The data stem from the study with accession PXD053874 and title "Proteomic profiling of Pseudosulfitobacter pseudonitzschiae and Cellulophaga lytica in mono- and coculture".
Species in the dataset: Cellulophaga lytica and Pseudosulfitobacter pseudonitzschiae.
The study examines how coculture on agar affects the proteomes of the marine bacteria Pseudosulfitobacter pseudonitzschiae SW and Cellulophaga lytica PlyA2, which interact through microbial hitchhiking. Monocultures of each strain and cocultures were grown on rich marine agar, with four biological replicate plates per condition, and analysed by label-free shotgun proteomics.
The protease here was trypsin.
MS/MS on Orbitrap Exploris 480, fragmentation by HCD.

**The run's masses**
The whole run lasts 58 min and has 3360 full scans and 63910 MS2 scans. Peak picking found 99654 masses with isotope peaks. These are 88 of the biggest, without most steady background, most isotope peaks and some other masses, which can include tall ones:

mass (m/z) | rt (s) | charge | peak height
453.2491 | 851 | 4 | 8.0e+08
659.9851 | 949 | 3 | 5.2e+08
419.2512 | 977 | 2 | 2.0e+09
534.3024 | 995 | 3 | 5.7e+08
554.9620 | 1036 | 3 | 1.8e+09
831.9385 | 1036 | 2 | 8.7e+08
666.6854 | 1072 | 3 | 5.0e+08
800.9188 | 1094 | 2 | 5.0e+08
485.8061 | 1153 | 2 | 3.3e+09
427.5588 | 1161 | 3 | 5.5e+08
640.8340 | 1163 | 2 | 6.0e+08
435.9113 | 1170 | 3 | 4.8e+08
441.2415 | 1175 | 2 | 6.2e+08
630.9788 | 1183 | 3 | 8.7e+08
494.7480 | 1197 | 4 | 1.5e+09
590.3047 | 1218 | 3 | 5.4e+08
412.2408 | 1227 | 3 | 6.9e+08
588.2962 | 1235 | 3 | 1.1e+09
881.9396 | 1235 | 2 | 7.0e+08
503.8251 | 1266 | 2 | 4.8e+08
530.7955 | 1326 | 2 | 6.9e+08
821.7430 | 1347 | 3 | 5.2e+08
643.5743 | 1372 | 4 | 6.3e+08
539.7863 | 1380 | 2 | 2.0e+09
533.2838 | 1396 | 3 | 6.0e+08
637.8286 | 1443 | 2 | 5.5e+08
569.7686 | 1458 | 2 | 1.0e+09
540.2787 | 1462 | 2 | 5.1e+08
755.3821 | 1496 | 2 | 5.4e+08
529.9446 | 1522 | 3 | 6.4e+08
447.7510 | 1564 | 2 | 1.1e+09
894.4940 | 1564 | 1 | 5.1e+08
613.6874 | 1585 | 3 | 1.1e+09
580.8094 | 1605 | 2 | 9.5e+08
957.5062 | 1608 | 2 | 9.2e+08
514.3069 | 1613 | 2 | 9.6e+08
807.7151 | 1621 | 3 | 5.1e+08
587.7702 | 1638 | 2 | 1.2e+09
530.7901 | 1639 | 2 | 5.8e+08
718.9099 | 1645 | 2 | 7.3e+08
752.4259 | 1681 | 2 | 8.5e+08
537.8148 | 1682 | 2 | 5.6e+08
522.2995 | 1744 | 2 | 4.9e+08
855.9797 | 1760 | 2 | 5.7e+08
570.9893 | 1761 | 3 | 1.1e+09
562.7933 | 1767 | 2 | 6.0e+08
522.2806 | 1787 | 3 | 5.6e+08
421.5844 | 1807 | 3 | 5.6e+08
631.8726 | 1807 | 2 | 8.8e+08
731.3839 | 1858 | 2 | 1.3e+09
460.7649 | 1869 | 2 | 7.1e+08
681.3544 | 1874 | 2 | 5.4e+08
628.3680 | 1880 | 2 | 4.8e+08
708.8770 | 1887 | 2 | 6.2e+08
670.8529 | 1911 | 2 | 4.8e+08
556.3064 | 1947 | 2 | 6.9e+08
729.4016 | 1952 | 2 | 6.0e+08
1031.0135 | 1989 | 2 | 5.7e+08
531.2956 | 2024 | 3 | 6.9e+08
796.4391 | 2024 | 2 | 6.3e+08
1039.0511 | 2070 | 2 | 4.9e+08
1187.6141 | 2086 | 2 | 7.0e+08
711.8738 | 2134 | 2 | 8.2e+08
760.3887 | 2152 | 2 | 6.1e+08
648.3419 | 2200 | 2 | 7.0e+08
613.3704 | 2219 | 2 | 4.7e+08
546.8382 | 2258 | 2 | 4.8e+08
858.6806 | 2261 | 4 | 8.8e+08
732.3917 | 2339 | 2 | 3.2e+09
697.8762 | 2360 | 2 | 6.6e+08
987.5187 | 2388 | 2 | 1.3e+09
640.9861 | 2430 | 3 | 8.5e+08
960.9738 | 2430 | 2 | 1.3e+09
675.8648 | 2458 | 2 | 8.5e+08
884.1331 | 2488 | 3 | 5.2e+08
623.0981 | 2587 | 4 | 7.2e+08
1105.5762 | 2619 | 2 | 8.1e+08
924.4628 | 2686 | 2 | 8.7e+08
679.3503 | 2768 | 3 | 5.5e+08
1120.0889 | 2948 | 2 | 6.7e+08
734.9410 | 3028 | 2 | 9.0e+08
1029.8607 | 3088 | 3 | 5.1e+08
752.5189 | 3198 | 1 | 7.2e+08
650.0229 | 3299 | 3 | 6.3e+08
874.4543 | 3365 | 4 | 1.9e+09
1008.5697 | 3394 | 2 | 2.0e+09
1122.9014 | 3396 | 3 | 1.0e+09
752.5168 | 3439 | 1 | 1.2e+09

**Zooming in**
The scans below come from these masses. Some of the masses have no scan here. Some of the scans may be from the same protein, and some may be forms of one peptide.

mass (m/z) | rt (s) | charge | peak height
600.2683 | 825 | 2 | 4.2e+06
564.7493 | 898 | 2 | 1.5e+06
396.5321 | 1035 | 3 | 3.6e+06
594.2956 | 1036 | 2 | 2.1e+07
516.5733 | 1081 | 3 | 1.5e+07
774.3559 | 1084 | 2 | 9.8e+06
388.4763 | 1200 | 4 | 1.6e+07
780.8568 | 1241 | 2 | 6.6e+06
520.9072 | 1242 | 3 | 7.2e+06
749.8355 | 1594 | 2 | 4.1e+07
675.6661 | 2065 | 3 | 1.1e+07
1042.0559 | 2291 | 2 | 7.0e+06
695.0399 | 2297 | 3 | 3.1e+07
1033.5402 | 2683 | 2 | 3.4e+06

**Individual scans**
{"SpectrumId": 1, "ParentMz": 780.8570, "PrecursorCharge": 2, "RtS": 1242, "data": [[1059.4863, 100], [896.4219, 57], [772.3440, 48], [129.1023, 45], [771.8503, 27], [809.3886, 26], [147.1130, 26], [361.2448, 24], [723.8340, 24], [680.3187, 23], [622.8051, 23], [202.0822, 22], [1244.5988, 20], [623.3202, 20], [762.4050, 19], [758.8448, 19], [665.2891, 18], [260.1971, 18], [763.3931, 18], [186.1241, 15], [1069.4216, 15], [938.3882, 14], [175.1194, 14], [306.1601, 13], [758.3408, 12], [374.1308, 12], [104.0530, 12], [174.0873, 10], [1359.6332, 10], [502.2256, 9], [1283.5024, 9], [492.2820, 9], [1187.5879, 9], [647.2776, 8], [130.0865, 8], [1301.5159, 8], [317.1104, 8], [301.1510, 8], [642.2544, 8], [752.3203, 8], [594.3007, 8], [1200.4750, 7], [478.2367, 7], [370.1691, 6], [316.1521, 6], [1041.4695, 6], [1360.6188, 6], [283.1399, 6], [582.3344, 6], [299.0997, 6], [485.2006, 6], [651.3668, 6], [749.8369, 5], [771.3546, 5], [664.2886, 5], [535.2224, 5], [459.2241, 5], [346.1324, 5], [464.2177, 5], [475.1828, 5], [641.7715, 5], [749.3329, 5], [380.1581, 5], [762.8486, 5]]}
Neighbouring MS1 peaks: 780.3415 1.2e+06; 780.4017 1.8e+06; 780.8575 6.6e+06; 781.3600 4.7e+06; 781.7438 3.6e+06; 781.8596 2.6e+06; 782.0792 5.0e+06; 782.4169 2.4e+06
Peptide matches:
* NSDGKYSGEMMTLK (0.99)
Source protein: Peptidoglycan glycosyltransferase (Celly_1413, F0RHX6)
Fragment annotation:
* 1059.4863 = y9
* 896.4219 = y8
* 772.3440 = p-NH3(2+)
* 129.1023 = y1-H2O
* 771.8503 = p-H2O(2+)
* 809.3886 = y7
* 147.1130 = y1
* 361.2448 = y3
* 723.8340 = y13(2+)
* 680.3187 = y12(2+)
* 622.8051 = y11(2+)
* 202.0822 = b2
* 1244.5988 = y11
* 623.3202 = y5
* 665.2891 = b6
* 260.1971 = y2
* 186.1241 = internal GK
* 1069.4216 = b10
* 938.3882 = b9
* 374.1308 = b4
* 104.0530 = immonium M
* 174.0873 = a2
* 1359.6332 = y12
* 502.2256 = b5
* 1283.5024 = b12-H2O
* 492.2820 = y4
* 1187.5879 = y10
* 647.2776 = b6-H2O
* 130.0865 = y1-NH3
* 1301.5159 = b12
* 317.1104 = b3
* 301.1510 = internal DGK
* 642.2544 = b12-H2O(2+)
* 752.3203 = b7
* 594.3007 = y10(2+)
* 1200.4750 = b11
* 1041.4695 = y9-H2O
* 299.0997 = b3-H2O
* 485.2006 = b5-NH3
* 535.2224 = b10(2+)
* 464.2177 = internal DGKY

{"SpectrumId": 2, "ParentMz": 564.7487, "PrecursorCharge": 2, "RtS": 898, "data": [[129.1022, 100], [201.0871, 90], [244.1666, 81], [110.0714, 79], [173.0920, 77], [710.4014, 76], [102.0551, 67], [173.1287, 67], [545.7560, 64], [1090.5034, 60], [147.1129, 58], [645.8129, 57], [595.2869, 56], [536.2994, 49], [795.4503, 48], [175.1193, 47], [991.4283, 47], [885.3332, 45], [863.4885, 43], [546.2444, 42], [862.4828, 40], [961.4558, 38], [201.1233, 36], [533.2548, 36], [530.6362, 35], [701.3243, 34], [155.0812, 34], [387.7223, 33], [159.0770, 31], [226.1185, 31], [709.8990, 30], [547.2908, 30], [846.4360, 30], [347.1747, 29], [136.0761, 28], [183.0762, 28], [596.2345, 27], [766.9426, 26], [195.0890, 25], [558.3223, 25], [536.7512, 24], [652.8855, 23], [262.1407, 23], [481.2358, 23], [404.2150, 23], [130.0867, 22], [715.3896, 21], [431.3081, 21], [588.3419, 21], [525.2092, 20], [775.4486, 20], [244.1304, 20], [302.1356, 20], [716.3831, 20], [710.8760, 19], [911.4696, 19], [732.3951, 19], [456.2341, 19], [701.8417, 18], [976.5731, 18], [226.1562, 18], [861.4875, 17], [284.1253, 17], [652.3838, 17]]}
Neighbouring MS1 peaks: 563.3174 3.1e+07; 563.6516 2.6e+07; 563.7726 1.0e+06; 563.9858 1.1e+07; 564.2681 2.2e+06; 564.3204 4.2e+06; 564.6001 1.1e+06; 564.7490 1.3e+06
Peptide matches:
* HGNTDAWCPK (0.90)
Source protein: Peptidoglycan glycosyltransferase (Celly_1413, F0RHX6)
Fragment annotation:
* 129.1022 = y1-H2O
* 244.1666 = y2
* 110.0714 = immonium H
* 147.1129 = y1
* 991.4283 = y9
* 885.3332 = b8
* 533.2548 = y4
* 347.1747 = y3
* 596.2345 = b6
* 195.0890 = b2
* 130.0867 = y1-NH3
* 525.2092 = b5
* 226.1562 = y2-H2O

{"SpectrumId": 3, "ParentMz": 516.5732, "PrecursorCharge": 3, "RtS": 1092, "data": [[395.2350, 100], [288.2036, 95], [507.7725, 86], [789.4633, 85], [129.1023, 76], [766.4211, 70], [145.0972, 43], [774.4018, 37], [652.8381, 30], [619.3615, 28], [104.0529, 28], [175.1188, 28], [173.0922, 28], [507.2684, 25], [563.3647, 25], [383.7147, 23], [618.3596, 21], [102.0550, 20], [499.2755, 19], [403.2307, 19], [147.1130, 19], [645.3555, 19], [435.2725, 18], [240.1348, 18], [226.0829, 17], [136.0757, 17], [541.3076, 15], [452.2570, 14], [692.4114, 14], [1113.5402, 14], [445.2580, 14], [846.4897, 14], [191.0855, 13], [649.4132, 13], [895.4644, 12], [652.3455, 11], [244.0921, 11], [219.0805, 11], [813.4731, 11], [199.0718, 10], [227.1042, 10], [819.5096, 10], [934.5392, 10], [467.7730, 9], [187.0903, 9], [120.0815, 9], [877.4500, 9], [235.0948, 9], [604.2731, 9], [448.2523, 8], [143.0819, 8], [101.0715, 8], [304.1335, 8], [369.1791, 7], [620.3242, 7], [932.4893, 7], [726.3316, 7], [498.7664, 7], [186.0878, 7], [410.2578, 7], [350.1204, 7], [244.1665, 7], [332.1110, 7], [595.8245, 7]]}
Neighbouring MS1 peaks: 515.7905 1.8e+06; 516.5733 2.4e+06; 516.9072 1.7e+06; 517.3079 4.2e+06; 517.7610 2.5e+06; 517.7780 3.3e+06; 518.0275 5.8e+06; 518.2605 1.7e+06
Peptide matches:
* TAMMSMEPQTGHVK (0.99)
Source protein: Peptidoglycan glycosyltransferase (Celly_1413, F0RHX6)
Fragment annotation:
* 129.1023 = y1-H2O
* 766.4211 = y7
* 145.0972 = a2
* 104.0529 = immonium M
* 173.0922 = b2
* 383.7147 = y7(2+)
* 102.0550 = immonium E
* 147.1130 = y1
* 541.3076 = y5
* 1113.5402 = y10
* 895.4644 = y8
* 652.3455 = y6-NH3
* 877.4500 = y8-H2O
* 101.0715 = immonium Q
* 304.1335 = b3
* 350.1204 = internal MMS
* 332.1110 = internal MMS-H2O

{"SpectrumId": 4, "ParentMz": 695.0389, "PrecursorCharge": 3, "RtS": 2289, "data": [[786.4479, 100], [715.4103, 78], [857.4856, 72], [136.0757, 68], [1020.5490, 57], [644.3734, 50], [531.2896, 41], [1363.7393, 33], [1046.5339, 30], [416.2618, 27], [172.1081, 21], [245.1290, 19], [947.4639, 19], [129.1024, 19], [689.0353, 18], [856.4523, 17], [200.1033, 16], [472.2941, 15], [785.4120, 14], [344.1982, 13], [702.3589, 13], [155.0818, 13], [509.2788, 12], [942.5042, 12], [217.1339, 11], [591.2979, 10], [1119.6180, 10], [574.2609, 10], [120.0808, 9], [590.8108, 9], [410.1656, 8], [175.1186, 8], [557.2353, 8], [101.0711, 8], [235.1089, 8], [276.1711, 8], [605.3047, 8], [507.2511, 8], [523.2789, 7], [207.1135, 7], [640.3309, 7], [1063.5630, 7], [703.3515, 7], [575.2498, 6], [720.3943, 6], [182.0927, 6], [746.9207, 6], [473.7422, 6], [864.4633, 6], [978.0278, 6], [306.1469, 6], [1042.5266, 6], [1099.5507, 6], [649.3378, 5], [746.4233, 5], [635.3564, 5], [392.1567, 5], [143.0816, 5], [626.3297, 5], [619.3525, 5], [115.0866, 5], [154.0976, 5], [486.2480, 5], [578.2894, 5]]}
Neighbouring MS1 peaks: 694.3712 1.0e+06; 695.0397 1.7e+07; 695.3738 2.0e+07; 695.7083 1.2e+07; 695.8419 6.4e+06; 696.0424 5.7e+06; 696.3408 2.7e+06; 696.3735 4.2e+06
Peptide matches:
* QAGSTFKPFVYAAAIDQLR (0.99)
Source protein: Peptidoglycan glycosyltransferase (Celly_1413, F0RHX6)
Fragment annotation:
* 786.4479 = y7
* 715.4103 = y6
* 857.4856 = y8
* 136.0757 = immonium Y
* 1020.5490 = y9
* 644.3734 = y5
* 531.2896 = y4
* 1363.7393 = y12
* 1046.5339 = b10-NH3
* 416.2618 = y3
* 172.1081 = a2
* 245.1290 = internal PF
* 947.4639 = b9-NH3
* 689.0353 = p-H2O(3+)
* 200.1033 = b2
* 472.2941 = internal KPFV
* 344.1982 = internal PFV
* 702.3589 = b7-H2O
* 942.5042 = y17(2+)
* 217.1339 = internal PF-CO
* 1119.6180 = y10
* 574.2609 = b6-H2O
* 120.0808 = immonium F
* 175.1186 = y1
* 101.0711 = a1
* 235.1089 = internal YA
* 276.1711 = internal FK
* 605.3047 = b11-NH3(2+)
* 523.2789 = b10-H2O(2+)
* 207.1135 = internal YA-CO
* 640.3309 = b12-H2O(2+)
* 1063.5630 = b10
* 575.2498 = b6-NH3
* 182.0927 = b2-H2O
* 746.9207 = y13(2+) M+1
* 473.7422 = b9-H2O(2+)
* 978.0278 = y18(2+)
* 306.1469 = internal YAA
* 649.3378 = b12(2+)
* 746.4233 = y13(2+)
* 143.0816 = internal AA
* 115.0866 = internal AA-CO

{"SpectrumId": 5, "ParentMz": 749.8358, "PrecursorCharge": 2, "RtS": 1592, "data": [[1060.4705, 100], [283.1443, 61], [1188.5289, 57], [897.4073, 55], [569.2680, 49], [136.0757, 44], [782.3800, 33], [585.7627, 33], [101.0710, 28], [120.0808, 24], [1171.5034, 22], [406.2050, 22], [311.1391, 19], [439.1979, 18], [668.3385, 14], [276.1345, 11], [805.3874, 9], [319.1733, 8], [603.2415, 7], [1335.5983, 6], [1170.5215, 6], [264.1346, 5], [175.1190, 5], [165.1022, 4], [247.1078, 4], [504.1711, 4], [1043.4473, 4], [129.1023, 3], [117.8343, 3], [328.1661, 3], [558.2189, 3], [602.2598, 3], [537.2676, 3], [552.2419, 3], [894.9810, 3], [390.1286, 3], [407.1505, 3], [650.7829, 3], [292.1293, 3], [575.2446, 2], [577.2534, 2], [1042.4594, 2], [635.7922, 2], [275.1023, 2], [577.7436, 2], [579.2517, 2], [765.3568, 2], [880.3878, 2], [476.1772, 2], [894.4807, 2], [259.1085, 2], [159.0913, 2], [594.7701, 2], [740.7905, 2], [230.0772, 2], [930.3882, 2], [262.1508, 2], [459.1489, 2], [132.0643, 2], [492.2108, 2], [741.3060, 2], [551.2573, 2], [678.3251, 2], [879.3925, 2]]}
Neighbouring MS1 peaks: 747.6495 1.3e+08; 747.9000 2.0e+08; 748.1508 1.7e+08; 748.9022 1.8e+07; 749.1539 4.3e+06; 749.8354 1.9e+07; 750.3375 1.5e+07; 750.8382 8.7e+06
Peptide matches:
* YFQYDNVYSGSR (0.99)
Source protein: Peptidoglycan glycosyltransferase (Celly_1413, F0RHX6)
Fragment annotation:
* 1060.4705 = y9
* 283.1443 = a2
* 1188.5289 = y10
* 897.4073 = y8
* 569.2680 = y5
* 136.0757 = immonium Y
* 782.3800 = y7
* 585.7627 = y10-H2O(2+)
* 101.0710 = immonium Q
* 120.0808 = immonium F
* 1171.5034 = y10-NH3
* 406.2050 = y4
* 311.1391 = b2
* 439.1979 = b3
* 668.3385 = y6
* 276.1345 = internal FQ
* 319.1733 = y3
* 1335.5983 = y11
* 1170.5215 = y10-H2O
* 264.1346 = internal QY-CO
* 175.1190 = y1
* 1043.4473 = y9-NH3
* 602.2598 = b4
* 552.2419 = y5-NH3
* 292.1293 = internal QY
* 1042.4594 = y9-H2O
* 765.3568 = y7-NH3
* 880.3878 = y8-NH3
* 594.7701 = y10(2+)
* 230.0772 = internal DN
* 262.1508 = y2
* 492.2108 = internal YDNV
* 551.2573 = y5-H2O
* 879.3925 = y8-H2O

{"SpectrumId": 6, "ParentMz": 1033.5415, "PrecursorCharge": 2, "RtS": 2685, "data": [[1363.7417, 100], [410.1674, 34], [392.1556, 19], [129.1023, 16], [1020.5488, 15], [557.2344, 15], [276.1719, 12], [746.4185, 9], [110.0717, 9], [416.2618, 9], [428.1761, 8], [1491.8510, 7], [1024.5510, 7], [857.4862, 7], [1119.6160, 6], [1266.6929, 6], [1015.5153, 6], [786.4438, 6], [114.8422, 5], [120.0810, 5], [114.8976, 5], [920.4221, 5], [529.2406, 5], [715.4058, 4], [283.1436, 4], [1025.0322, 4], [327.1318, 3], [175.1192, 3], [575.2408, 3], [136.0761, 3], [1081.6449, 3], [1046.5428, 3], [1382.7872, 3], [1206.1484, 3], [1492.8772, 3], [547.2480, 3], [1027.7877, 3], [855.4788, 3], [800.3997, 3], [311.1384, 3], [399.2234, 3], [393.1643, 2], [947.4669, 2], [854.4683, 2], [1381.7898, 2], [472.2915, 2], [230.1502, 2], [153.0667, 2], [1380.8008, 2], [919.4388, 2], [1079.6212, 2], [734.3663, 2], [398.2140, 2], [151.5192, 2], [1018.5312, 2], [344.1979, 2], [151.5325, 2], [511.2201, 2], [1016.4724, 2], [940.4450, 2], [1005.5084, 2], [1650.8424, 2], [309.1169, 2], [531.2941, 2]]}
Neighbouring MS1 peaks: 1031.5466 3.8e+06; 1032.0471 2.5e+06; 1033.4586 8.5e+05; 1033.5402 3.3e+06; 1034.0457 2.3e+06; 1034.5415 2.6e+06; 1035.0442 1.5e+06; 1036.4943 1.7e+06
Relative to scan 4, the neutral mass is about 17.03 Da lighter. The peaks in common include scan 4's y4, y6, y7, y8, y9, y10, y12 and y13(2+). Shifted by that mass: that scan's b10 to 1046.5428.
Peptide matches:
* [-17.0265]-QAGSTFKPFVYAAAIDQLR (0.99)
Source protein: Peptidoglycan glycosyltransferase (Celly_1413, F0RHX6)
Fragment annotation:
* 1363.7417 = y12
* 410.1674 = b5-H2O
* 1020.5488 = y9
* 557.2344 = b6-H2O
* 276.1719 = internal FK
* 746.4185 = y13(2+)
* 416.2618 = y3
* 428.1761 = b5
* 1491.8510 = y13
* 1024.5510 = p-H2O(2+)
* 857.4862 = y8
* 1119.6160 = y10
* 1266.6929 = y11
* 786.4438 = y7
* 120.0810 = immonium F
* 715.4058 = y6
* 1025.0322 = p-NH3(2+)
* 327.1318 = b4
* 175.1192 = y1
* 575.2408 = b6
* 136.0761 = immonium Y
* 1046.5428 = b10
* 800.3997 = b8
* 947.4669 = b9
* 472.2915 = internal KPFV
* 1018.5312 = a10
* 344.1979 = internal PFV
* 1650.8424 = b16
* 309.1169 = b4-H2O
* 531.2941 = y4

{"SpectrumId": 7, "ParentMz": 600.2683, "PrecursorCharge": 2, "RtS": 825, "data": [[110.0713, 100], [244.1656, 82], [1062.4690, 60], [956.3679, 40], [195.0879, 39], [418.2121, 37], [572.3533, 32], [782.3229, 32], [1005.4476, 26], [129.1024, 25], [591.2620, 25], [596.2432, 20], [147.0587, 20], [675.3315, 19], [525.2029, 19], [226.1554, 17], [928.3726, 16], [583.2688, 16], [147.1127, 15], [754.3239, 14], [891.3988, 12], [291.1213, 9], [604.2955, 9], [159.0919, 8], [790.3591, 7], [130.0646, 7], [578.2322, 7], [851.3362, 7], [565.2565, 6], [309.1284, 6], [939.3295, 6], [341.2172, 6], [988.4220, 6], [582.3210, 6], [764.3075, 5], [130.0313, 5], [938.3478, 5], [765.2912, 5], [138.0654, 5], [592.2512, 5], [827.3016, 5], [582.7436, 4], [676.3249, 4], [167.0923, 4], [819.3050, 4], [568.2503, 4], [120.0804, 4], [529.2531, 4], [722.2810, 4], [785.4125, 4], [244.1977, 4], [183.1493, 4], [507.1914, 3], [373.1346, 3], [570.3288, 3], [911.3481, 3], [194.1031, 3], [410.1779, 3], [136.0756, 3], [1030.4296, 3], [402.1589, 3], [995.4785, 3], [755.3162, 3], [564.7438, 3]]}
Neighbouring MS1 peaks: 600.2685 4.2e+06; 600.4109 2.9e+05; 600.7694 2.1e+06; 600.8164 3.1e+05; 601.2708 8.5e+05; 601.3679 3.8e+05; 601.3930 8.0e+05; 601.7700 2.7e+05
Relative to scan 2, this peptide measures about 71.04 Da heavier. Shared peaks include scan 2's b2, b5, b6, y1 and y2. Moved by the same mass: scan 2's b8 to 956.3679, y3 to 418.2121, y4 to 604.2955, y9 to 1062.4690.
Peptide matches:
* HGNTDAWC[+71.0371]PK (0.90)
Source protein: Peptidoglycan glycosyltransferase (Celly_1413, F0RHX6)
Fragment annotation:
* 110.0713 = immonium H
* 244.1656 = y2
* 1062.4690 = y9
* 956.3679 = b8
* 195.0879 = b2
* 418.2121 = y3
* 782.3229 = b7
* 1005.4476 = y8
* 129.1024 = y1-H2O
* 591.2620 = p-H2O(2+)
* 596.2432 = b6
* 675.3315 = y5
* 525.2029 = b5
* 226.1554 = y2-H2O
* 928.3726 = a8
* 147.1127 = y1
* 754.3239 = a7
* 891.3988 = y7
* 291.1213 = b3-H2O
* 604.2955 = y4
* 159.0919 = immonium W
* 790.3591 = y6
* 578.2322 = b6-H2O
* 309.1284 = b3
* 988.4220 = y8-NH3
* 764.3075 = b7-H2O
* 765.2912 = b7-NH3
* 167.0923 = a2
* 568.2503 = a6
* 507.1914 = b5-H2O
* 410.1779 = b4
* 402.1589 = internal NTDA

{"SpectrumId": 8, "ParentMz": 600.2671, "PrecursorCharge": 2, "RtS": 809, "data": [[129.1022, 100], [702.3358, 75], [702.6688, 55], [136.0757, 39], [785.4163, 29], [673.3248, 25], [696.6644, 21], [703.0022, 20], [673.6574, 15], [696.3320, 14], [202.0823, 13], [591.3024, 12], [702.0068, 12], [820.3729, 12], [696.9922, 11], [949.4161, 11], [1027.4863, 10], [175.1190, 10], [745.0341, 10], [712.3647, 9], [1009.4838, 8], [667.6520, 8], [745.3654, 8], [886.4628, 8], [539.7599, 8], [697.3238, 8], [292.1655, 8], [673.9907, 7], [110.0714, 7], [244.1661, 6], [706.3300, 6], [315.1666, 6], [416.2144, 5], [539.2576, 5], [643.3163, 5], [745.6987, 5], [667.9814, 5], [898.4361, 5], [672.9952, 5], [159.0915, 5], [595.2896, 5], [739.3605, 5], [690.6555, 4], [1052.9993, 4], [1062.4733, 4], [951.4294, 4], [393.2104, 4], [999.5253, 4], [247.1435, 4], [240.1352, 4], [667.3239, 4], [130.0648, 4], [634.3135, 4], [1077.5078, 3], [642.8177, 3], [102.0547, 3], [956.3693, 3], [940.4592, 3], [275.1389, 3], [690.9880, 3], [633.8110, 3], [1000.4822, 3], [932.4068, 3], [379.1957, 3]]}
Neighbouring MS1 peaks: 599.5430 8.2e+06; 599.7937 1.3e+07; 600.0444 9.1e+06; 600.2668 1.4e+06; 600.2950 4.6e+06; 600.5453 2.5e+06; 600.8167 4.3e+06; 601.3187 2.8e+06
Same precursor as scan 7 and at about the same time. The peaks in common include scan 7's b8, y2 and y9.
Peptide matches:
* HGNTDAWC[+71.0371]PK (0.60)
Source protein: Peptidoglycan glycosyltransferase (Celly_1413, F0RHX6), if the peptide is right
Fragment annotation:
* 129.1022 = y1-H2O
* 110.0714 = immonium H
* 244.1661 = y2
* 159.0915 = immonium W
* 1062.4733 = y9
* 956.3693 = b8

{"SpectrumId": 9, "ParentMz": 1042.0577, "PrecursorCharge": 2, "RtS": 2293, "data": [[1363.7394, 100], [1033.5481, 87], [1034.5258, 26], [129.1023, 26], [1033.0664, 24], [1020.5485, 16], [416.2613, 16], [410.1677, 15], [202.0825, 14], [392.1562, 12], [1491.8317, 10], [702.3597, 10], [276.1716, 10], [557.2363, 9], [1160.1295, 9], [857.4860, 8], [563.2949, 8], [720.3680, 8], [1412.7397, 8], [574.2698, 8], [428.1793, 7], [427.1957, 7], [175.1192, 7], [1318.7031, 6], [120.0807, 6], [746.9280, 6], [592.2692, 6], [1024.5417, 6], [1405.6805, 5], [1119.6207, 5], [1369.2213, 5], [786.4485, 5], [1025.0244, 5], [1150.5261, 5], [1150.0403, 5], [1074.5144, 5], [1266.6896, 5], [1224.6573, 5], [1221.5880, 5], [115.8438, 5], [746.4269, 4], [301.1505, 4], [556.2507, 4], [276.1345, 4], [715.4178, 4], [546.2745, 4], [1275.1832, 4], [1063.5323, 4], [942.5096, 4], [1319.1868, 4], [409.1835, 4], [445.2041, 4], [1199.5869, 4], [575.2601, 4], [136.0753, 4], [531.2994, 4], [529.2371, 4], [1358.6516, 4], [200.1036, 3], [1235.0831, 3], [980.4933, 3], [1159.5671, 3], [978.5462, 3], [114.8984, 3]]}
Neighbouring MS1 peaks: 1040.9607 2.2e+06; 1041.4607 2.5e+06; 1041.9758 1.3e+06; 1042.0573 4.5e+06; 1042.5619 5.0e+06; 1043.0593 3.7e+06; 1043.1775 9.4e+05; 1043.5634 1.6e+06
The same neutral mass as scan 4, at another charge and at about the same time. Recurring here: scan 4's y6, y7, y8, y9, y10, y12, y13(2+) and y17(2+).
Peptide matches:
* QAGSTFKPFVYAAAIDQLR (0.99)
Source protein: Peptidoglycan glycosyltransferase (Celly_1413, F0RHX6)
Fragment annotation:
* 1363.7394 = y12
* 1033.5481 = p-NH3(2+)
* 1020.5485 = y9
* 416.2613 = y3
* 1491.8317 = y13
* 702.3597 = b7-H2O
* 276.1716 = internal FK
* 857.4860 = y8
* 720.3680 = b7
* 574.2698 = b6-H2O
* 428.1793 = b5-NH3
* 427.1957 = b5-H2O
* 175.1192 = y1
* 120.0807 = immonium F
* 746.9280 = y13(2+) M+1
* 592.2692 = b6
* 1119.6207 = y10
* 786.4485 = y7
* 1266.6896 = y11
* 746.4269 = y13(2+)
* 715.4178 = y6
* 942.5096 = y17(2+)
* 445.2041 = b5
* 136.0753 = immonium Y
* 200.1036 = b2

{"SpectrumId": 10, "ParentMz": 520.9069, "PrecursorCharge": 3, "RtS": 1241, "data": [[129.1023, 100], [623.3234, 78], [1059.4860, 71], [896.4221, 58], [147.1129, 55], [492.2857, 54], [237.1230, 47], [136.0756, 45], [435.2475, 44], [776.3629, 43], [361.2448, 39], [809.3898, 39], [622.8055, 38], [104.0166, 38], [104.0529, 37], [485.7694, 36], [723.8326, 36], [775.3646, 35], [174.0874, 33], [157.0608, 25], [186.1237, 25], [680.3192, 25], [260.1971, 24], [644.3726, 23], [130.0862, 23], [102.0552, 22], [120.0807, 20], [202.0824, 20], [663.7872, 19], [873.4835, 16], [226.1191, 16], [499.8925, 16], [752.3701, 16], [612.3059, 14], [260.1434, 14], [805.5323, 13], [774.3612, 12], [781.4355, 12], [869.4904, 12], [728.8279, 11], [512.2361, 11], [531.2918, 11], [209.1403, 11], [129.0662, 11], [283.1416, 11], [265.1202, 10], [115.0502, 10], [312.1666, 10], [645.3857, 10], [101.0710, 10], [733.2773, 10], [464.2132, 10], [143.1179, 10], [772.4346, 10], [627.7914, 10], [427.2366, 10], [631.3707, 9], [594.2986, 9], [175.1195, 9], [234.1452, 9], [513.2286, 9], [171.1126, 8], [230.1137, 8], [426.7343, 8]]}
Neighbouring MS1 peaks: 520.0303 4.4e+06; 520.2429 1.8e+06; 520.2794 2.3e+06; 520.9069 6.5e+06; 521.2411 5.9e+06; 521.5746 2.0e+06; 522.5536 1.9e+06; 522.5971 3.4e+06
The same neutral mass as scan 1, at another charge and at about the same time. The peaks in common include scan 1's y5, y7, y8, y9, y10(2+), y11(2+), y12(2+) and y13(2+).
Peptide matches:
* NSDGKYSGEMMTLK (0.99)
Source protein: Peptidoglycan glycosyltransferase (Celly_1413, F0RHX6)
Fragment annotation:
* 129.1023 = y1-H2O
* 623.3234 = y5
* 1059.4860 = y9
* 896.4221 = y8
* 147.1129 = y1
* 492.2857 = y4
* 136.0756 = immonium Y
* 361.2448 = y3
* 809.3898 = y7
* 622.8055 = y11(2+)
* 104.0529 = immonium M
* 723.8326 = y13(2+)
* 174.0874 = a2
* 186.1237 = internal GK
* 680.3192 = y12(2+)
* 260.1971 = y2
* 130.0862 = y1-NH3
* 102.0552 = immonium E
* 202.0824 = b2
* 752.3701 = y6
* 312.1666 = y5(2+)
* 464.2132 = internal DGKY
* 594.2986 = y10(2+)

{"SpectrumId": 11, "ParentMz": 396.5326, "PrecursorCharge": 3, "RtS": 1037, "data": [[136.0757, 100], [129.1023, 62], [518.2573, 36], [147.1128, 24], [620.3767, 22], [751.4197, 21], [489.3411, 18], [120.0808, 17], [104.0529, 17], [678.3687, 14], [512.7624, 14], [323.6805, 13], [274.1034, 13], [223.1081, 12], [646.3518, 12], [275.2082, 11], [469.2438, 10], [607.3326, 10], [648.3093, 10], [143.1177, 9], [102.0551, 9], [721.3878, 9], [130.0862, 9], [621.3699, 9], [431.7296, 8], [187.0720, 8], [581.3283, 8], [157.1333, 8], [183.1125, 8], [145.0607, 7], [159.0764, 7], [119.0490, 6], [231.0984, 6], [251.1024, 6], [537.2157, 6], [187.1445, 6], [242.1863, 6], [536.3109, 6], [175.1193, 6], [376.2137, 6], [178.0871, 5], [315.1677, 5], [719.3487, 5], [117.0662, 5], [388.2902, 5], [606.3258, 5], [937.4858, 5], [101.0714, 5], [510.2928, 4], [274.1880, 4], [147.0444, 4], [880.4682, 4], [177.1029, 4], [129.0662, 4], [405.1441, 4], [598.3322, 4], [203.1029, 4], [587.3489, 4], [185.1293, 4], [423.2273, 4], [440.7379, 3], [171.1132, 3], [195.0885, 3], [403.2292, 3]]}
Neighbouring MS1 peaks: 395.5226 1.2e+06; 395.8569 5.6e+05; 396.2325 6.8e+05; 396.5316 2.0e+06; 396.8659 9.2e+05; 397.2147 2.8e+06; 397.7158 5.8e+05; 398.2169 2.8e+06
Peptide matches:
* YSGEMMTLKK (0.99)
Source protein: Peptidoglycan glycosyltransferase (Celly_1413, F0RHX6)
Fragment annotation:
* 136.0757 = immonium Y
* 129.1023 = y1-H2O
* 147.1128 = y1
* 620.3767 = y5
* 751.4197 = y6
* 489.3411 = y4
* 104.0529 = immonium M
* 512.7624 = y9(2+)
* 274.1034 = internal SGE
* 223.1081 = a2
* 275.2082 = y2
* 469.2438 = y8(2+)
* 102.0551 = immonium E
* 130.0862 = y1-NH3
* 431.7296 = y7-H2O(2+)
* 187.0720 = internal GE
* 145.0607 = internal SG
* 159.0764 = internal GE-CO
* 251.1024 = b2
* 242.1863 = internal LK
* 376.2137 = y6(2+)
* 117.0662 = internal SG-CO
* 388.2902 = y3
* 937.4858 = y8
* 880.4682 = y7
* 405.1441 = internal SGEM
* 440.7379 = y7(2+)

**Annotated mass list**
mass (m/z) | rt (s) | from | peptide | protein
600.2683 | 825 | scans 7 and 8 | HGNTDAWC[+71.0371]PK | Peptidoglycan glycosyltransferase (F0RHX6)
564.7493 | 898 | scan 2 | HGNTDAWCPK | Peptidoglycan glycosyltransferase (F0RHX6)
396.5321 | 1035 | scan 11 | YSGEMMTLKK | Peptidoglycan glycosyltransferase (F0RHX6)
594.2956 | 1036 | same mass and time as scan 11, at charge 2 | YSGEMMTLKK | Peptidoglycan glycosyltransferase (F0RHX6)
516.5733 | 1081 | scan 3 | TAMMSMEPQTGHVK | Peptidoglycan glycosyltransferase (F0RHX6)
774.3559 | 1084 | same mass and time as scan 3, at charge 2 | TAMMSMEPQTGHVK | Peptidoglycan glycosyltransferase (F0RHX6)
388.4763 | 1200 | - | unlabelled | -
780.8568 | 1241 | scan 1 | NSDGKYSGEMMTLK | Peptidoglycan glycosyltransferase (F0RHX6)
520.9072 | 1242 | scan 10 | NSDGKYSGEMMTLK | Peptidoglycan glycosyltransferase (F0RHX6)
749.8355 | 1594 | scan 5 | YFQYDNVYSGSR | Peptidoglycan glycosyltransferase (F0RHX6)
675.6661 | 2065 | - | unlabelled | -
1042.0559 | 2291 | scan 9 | QAGSTFKPFVYAAAIDQLR | Peptidoglycan glycosyltransferase (F0RHX6)
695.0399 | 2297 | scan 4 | QAGSTFKPFVYAAAIDQLR | Peptidoglycan glycosyltransferase (F0RHX6)
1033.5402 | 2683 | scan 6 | [-17.0265]-QAGSTFKPFVYAAAIDQLR | Peptidoglycan glycosyltransferase (F0RHX6)

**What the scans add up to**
- Scans 1, 2, 3, 4, 5, 6, 7, 9, 10 and 11: 6 peptides of Peptidoglycan glycosyltransferase (Celly_1413, F0RHX6). These scans cover residues 434-447, 457-487 and 506-530 of its 780 residues. Scan 8 may belong here too.